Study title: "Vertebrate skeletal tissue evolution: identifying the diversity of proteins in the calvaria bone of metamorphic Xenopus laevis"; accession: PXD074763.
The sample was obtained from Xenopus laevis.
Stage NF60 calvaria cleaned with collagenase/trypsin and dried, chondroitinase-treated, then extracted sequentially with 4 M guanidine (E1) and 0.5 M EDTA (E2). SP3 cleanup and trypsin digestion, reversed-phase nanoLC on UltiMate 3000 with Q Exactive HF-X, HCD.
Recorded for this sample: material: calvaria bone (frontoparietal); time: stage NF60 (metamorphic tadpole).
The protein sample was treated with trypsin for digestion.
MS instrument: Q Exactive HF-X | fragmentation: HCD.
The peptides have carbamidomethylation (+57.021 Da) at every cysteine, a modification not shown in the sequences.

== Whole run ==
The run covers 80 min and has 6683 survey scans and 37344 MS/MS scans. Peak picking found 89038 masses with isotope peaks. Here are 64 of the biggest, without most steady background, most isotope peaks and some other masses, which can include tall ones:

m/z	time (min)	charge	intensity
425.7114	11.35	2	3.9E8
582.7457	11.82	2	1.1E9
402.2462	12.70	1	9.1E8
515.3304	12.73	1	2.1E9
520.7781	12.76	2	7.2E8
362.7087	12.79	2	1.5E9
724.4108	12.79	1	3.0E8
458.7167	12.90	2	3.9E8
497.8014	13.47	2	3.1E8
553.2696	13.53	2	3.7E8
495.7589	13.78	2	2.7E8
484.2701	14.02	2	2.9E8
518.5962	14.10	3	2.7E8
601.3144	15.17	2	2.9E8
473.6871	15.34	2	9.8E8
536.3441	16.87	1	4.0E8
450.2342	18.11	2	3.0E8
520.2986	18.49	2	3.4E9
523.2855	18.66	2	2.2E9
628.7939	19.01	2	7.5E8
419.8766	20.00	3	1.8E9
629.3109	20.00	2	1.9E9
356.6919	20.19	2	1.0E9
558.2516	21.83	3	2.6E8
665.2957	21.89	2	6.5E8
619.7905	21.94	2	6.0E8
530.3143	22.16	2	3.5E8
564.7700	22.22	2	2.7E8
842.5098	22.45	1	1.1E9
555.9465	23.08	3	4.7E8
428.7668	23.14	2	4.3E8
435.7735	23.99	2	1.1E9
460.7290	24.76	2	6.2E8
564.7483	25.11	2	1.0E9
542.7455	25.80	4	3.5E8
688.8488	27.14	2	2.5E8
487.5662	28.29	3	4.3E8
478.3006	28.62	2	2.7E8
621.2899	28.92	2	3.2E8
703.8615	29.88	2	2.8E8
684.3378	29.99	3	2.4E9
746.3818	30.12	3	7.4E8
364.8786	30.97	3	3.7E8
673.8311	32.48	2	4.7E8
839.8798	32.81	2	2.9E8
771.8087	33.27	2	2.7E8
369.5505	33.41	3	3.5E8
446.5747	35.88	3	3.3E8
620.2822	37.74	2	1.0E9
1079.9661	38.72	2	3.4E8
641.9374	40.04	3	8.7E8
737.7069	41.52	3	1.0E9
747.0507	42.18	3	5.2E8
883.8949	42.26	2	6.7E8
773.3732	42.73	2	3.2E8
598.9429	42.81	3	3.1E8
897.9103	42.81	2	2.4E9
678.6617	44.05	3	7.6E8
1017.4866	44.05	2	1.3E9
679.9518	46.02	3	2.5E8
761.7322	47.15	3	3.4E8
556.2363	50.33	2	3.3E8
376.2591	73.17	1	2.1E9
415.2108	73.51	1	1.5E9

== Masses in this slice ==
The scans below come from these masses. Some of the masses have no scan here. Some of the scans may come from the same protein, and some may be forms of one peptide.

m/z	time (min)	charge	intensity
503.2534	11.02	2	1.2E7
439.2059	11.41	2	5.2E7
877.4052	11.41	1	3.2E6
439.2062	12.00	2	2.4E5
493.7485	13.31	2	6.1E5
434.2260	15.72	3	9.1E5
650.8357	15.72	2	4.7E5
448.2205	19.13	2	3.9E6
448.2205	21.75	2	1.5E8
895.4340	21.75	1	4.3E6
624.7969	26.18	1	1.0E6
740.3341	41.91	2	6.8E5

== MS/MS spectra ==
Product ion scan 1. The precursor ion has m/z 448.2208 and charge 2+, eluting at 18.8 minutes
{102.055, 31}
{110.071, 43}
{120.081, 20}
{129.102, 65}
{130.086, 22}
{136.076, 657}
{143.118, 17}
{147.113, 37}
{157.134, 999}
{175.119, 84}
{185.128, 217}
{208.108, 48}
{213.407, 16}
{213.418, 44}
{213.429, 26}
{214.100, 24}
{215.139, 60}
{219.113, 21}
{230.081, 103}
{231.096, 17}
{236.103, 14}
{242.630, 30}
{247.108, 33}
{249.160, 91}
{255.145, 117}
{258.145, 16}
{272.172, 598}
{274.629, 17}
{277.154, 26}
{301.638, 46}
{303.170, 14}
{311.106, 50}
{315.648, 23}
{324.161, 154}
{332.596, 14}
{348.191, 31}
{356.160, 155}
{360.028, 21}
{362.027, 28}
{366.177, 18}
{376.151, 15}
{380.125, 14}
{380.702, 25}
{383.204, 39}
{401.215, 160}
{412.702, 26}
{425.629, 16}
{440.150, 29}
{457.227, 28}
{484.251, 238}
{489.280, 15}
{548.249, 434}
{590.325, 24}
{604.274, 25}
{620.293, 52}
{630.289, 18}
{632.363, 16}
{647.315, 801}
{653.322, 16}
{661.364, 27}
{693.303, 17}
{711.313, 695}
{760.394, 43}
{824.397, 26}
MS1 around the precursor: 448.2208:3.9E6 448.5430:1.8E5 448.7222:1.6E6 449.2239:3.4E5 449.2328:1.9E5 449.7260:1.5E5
Peak identities:
175.119 y1 +R
272.172 y2 +P
401.215 y3 +E
548.249 y4 +M[Oxidation]
274.629 y4++
711.313 y5 +Y
356.160 y5++
824.397 y6 +L
412.702 y6++
185.128 b2 +AL
348.191 b3 +Y
255.145 y2-NH3
383.204 y3-H2O
484.251 y4-CH4SO
242.630 y4-CH4SO++
647.315 y5-CH4SO
693.303 y5-H2O
324.161 y5-CH4SO++
760.394 y6-CH4SO
380.702 y6-CH4SO++
157.134 a2
249.160 int(LY-CO)
277.154 int(LY)
311.106 int(YM[Oxidation])
440.150 int(YM[Oxidation]E)
102.055 imm. E
136.076 imm. Y
Candidate: ALYM[Oxidation]EPR
Assignment confidence: 0.99

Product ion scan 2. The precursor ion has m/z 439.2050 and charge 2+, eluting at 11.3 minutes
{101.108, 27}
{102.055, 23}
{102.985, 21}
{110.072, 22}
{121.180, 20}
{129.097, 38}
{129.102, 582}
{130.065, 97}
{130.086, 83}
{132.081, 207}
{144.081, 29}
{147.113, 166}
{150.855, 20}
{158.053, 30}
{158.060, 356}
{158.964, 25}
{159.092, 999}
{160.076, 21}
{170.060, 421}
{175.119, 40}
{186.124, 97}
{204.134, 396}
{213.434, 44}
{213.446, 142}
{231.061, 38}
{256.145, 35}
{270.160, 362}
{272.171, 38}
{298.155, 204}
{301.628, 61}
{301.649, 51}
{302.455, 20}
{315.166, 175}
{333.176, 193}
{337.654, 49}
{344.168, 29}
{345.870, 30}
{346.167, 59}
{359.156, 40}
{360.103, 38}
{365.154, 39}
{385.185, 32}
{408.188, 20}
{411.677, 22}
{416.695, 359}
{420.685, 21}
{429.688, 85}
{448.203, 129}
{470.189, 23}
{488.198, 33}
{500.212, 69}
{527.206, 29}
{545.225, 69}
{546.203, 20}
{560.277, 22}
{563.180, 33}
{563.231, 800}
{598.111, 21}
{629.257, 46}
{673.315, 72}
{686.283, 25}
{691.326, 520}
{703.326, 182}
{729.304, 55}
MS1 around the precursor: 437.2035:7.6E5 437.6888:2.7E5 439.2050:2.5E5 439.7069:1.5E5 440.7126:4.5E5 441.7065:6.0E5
Peak identities:
147.113 y1 +K
204.134 y2 +G
333.176 y3 +E
448.203 y4 +D
563.231 y5 +D
691.326 y6 +K
346.167 y6++
129.102 y1-H2O
130.086 y1-NH3
186.124 y2-H2O
315.166 y3-H2O
546.203 y5-NH3
673.315 y6-H2O
337.654 y6-NH3++
298.155 b2-NH3
231.061 int(DD)
359.156 int(KDD)
360.103 int(DDE)
488.198 int(KDDE)
101.108 imm. K
102.055 imm. E
159.092 imm. W
Candidate: WKDDEGK
Assignment confidence: 0.99

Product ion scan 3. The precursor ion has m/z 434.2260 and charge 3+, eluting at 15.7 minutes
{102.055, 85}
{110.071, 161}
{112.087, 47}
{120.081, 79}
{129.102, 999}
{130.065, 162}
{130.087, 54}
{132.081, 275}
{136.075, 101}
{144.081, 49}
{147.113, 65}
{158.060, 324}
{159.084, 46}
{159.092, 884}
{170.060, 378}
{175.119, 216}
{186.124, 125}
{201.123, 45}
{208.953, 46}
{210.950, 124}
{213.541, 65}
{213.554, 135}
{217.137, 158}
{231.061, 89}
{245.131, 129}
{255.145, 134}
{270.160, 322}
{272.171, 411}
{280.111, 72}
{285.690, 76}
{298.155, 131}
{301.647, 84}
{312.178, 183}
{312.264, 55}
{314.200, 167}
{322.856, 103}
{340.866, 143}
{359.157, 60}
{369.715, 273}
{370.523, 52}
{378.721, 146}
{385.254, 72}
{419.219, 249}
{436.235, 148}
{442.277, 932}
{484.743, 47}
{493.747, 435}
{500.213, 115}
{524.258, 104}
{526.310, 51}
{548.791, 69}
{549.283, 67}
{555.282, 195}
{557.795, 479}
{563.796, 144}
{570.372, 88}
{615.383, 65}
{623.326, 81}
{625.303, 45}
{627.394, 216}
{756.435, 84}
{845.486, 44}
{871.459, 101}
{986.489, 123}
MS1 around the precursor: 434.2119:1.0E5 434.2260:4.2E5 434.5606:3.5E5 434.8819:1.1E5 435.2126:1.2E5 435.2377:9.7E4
Relative to scan 2, the neutral mass is about 423.26 Da heavier. Shifted by that mass: scan 2's y1 to 570.372 (y5 here), y2 to 627.394 (y6 here), y3 to 756.435 (y7 here), y4 to 871.459 (y8 here), y5 to 986.489 (y9 here).
Peak identities:
175.119 y1 +R
272.171 y2 +P
385.254 y3 +I
442.277 y4 +G
570.372 y5 +K
285.690 y5++
627.394 y6 +G
314.200 y6++
756.435 y7 +E
378.721 y7++
871.459 y8 +D
436.235 y8++
986.489 y9 +D
493.747 y9++
557.795 y10++ +K
255.145 y2-NH3
369.715 y7-H2O++
484.743 y9-H2O++
548.791 y10-H2O++
549.283 y10-NH3++
298.155 b2-NH3
186.124 int(GK)
231.061 int(DD)
359.157 int(KDD)
102.055 imm. E
112.087 imm. R-NH3
159.092 imm. W
Candidate: WKDDEGKGIPR
Assignment confidence: 0.99

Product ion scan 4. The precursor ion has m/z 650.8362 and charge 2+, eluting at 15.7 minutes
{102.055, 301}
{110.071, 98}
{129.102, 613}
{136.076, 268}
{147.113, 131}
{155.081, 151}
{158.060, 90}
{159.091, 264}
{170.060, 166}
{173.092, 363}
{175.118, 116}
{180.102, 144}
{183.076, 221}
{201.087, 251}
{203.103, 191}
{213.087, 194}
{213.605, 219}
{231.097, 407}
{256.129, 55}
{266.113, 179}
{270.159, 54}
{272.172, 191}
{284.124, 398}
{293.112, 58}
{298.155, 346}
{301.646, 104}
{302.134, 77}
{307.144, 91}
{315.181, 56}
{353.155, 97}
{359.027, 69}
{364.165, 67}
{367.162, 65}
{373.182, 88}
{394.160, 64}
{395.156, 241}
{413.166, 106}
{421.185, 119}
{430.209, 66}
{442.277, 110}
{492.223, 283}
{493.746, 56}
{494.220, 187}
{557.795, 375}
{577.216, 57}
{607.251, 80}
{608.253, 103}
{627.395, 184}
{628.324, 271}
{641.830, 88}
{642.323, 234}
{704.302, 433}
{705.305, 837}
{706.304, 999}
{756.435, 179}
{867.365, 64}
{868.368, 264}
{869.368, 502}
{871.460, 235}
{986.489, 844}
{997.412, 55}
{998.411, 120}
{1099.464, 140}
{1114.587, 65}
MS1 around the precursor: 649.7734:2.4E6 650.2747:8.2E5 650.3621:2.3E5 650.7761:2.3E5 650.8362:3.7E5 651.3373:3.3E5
The same neutral mass as scan 3, in a different charge state and at about the same time. Shared peaks include scan 3's y2, y4, y6, y7, y8, y9, y9++ and y10++.
Peak identities:
175.118 y1 +R
272.172 y2 +P
442.277 y4 +GI
627.395 y6 +GK
756.435 y7 +E
871.460 y8 +D
986.489 y9 +D
493.746 y9++
1114.587 y10 +K
557.795 y10++
315.181 b2 +WK
430.209 b3 +D
298.155 b2-NH3
641.830 parent-H2O++
642.323 parent-NH3++
102.055 imm. E
159.091 imm. W
Candidate: WKDDEGKGIPR
Assignment confidence: 0.99
Another precursor seems to contribute: EATEYPDAGGCK, charge 2, m/z 649.27; its peaks: y1 147.113, b2 201.087, b3 302.134, y2 307.144, y3 364.165, y4 421.185, y5 492.223, y6 607.251, y7 704.302, y8 867.365

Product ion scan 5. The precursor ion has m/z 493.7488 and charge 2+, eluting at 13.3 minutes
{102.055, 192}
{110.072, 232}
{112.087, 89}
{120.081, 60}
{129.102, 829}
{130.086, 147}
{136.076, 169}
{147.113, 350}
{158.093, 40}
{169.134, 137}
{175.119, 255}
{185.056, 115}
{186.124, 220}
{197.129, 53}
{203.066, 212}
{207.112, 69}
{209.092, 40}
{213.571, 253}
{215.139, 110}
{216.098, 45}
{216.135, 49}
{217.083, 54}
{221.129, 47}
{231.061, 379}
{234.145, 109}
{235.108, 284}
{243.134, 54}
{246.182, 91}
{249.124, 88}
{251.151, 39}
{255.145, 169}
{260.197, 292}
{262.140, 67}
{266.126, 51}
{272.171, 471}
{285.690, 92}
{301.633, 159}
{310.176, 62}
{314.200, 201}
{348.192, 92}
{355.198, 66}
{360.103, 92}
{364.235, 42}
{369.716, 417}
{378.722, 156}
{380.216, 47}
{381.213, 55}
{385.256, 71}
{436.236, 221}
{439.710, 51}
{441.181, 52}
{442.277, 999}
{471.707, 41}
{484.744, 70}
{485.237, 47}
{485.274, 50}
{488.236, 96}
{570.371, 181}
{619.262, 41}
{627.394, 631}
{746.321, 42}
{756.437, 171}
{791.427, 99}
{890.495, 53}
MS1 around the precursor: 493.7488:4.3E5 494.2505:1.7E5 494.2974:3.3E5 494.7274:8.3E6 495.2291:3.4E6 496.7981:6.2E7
Against scan 3, the neutral mass is about 314.17 Da lighter. The peaks in common include scan 3's y4, y5, y5++, y6, y6++, y7, y7++ and y8++.
Peak identities:
175.119 y1 +R
272.171 y2 +P
385.256 y3 +I
442.277 y4 +G
570.371 y5 +K
285.690 y5++
627.394 y6 +G
314.200 y6++
756.437 y7 +E
378.722 y7++
436.236 y8++ +D
231.061 b2 +DD
360.103 b3 +E
158.093 y1-NH3
255.145 y2-NH3
369.716 y7-H2O++
203.066 a2
484.744 parent-H2O++
485.237 parent-NH3++
186.124 int(GK)
102.055 imm. E
112.087 imm. R-NH3
Candidate: DDEGKGIPR
Assignment confidence: 0.99

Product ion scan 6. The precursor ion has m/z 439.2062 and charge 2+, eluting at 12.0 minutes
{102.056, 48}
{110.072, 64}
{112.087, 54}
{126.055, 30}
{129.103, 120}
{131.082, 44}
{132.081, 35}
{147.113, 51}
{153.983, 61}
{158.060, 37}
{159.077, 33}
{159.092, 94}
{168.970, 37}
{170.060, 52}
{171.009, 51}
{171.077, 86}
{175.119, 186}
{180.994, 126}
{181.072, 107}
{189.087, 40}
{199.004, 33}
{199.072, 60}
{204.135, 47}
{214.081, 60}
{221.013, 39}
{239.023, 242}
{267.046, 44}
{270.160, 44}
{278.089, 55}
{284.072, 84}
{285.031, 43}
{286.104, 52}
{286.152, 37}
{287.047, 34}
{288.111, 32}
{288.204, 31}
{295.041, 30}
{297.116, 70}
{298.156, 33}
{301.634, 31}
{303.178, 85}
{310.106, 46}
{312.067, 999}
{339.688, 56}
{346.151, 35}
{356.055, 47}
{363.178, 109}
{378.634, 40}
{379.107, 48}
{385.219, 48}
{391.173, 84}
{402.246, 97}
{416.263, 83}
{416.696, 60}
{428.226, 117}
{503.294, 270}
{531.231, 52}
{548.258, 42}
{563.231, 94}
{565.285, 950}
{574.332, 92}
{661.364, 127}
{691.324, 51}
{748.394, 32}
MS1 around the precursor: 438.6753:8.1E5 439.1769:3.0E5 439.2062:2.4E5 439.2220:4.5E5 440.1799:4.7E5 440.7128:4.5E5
Same precursor as scan 2. The peaks in common include scan 2's y1, y2, y5 and y6.
Peak identities:
147.113 y1 +K
204.135 y2 +G
563.231 y5 +DDE
691.324 y6 +K
129.103 y1-H2O
298.156 b2-NH3
102.056 imm. E
159.092 imm. W
Candidate: WKDDEGK
Assignment confidence: 0.60
Lower-ranked matches: none of these (0.40)

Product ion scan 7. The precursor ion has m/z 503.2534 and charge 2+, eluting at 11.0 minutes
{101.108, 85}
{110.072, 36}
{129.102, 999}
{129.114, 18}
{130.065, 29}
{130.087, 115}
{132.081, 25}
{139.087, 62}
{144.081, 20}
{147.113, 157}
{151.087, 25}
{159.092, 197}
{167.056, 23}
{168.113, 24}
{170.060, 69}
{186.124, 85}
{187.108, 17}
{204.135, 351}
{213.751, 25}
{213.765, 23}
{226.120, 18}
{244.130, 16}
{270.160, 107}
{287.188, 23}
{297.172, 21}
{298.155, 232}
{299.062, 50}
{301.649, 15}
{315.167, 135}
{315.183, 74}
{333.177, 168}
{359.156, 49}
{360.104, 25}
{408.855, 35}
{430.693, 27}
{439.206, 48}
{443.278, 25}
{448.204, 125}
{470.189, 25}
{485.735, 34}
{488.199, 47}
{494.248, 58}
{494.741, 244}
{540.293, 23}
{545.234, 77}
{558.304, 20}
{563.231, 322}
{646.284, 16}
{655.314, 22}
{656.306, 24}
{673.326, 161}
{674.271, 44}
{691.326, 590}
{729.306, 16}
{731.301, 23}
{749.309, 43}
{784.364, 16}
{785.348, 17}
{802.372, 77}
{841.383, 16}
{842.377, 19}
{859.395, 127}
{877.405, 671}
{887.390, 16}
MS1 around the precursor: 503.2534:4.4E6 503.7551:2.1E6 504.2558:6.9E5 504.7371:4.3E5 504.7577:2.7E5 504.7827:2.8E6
Relative to scan 2, the neutral mass is about 128.10 Da heavier. The peaks in common include scan 2's y1, y2, y3, y4, y5 and y6.
Peak identities:
147.113 y1 +K
204.135 y2 +G
333.177 y3 +E
448.204 y4 +D
563.231 y5 +D
691.326 y6 +K
877.405 y7 +W
439.206 y7++
315.183 b2 +KW
443.278 b3 +K
558.304 b4 +D
673.326 b5 +D
802.372 b6 +E
859.395 b7 +G
129.102 y1-H2O
130.087 y1-NH3
186.124 y2-H2O
187.108 y2-NH3
315.167 y3-H2O
430.693 y7-NH3++
297.172 b2-H2O
298.155 b2-NH3
540.293 b4-H2O
655.314 b5-H2O
656.306 b5-NH3
784.364 b6-H2O
785.348 b6-NH3
841.383 b7-H2O
101.108 a1
287.188 a2
494.248 parent-H2O++
494.741 parent-NH3++
244.130 int(KD)
359.156 int(KDD)
360.104 int(DDE)
488.199 int(KDDE)
545.234 int(WKDD)
159.092 imm. W
Candidate: KWKDDEGK
Assignment confidence: 0.99

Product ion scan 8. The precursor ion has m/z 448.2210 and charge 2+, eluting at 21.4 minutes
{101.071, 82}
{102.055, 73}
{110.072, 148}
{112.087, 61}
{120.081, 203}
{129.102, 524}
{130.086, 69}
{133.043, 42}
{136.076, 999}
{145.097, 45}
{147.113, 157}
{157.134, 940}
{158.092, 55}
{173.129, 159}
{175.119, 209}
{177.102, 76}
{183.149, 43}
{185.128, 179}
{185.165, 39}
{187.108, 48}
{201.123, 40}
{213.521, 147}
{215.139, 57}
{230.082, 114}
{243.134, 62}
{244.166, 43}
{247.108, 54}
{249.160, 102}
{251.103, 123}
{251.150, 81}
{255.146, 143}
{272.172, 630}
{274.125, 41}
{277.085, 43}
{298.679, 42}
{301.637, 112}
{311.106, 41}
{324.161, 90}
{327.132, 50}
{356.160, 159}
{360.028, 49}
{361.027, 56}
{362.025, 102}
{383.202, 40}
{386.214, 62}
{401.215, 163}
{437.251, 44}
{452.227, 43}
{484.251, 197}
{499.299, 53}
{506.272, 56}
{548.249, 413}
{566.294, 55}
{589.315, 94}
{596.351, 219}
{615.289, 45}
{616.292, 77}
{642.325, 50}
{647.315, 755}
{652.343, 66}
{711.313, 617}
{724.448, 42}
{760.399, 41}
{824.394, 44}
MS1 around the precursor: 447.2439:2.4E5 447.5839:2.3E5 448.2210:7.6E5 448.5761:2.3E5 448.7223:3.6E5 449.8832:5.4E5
Same precursor as scan 1, but 3 min later. Recurring here: that scan's b2, y1, y2, y3, y4, y5, y5++ and y6.
Peak identities:
175.119 y1 +R
272.172 y2 +P
401.215 y3 +E
548.249 y4 +M[Oxidation]
711.313 y5 +Y
356.160 y5++
824.394 y6 +L
185.128 b2 +AL
158.092 y1-NH3
255.146 y2-NH3
383.202 y3-H2O
484.251 y4-CH4SO
647.315 y5-CH4SO
324.161 y5-CH4SO++
760.399 y6-CH4SO
157.134 a2
311.106 int(YM[Oxidation])
102.055 imm. E
112.087 imm. R-NH3
136.076 imm. Y
Candidate: ALYM[Oxidation]EPR
Assignment confidence: 0.99
Another precursor seems to contribute: M[Oxidation]ENIIKPINPR, charge 3, m/z 447.58; its peaks: b2 277.085, y3 386.214, y4 499.299, y5 596.351, y6 724.448

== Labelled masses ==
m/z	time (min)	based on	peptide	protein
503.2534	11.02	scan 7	KWKDDEGK	ibsp.S
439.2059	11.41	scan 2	WKDDEGK	ibsp.S
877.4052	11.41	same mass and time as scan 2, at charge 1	WKDDEGK	ibsp.S
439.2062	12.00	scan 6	WKDDEGK (uncertain)	ibsp.S, if the peptide is right
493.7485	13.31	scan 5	DDEGKGIPR	ibsp.S
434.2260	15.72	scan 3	WKDDEGKGIPR	ibsp.S
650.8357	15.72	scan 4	WKDDEGKGIPR	ibsp.S
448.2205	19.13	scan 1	ALYM[Oxidation]EPR	ibsp.S
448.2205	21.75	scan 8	ALYM[Oxidation]EPR	ibsp.S
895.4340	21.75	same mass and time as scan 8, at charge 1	ALYM[Oxidation]EPR	ibsp.S
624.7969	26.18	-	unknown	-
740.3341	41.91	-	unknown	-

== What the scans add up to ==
- Scans 1, 2, 3, 4, 5, 7 and 8: 5 peptides of Bone sialoprotein 2 (ibsp.S, A0A1L8HME4). These scans cover residues 25-36 and 43-49 of its 249 residues. Scan 6 may belong here too.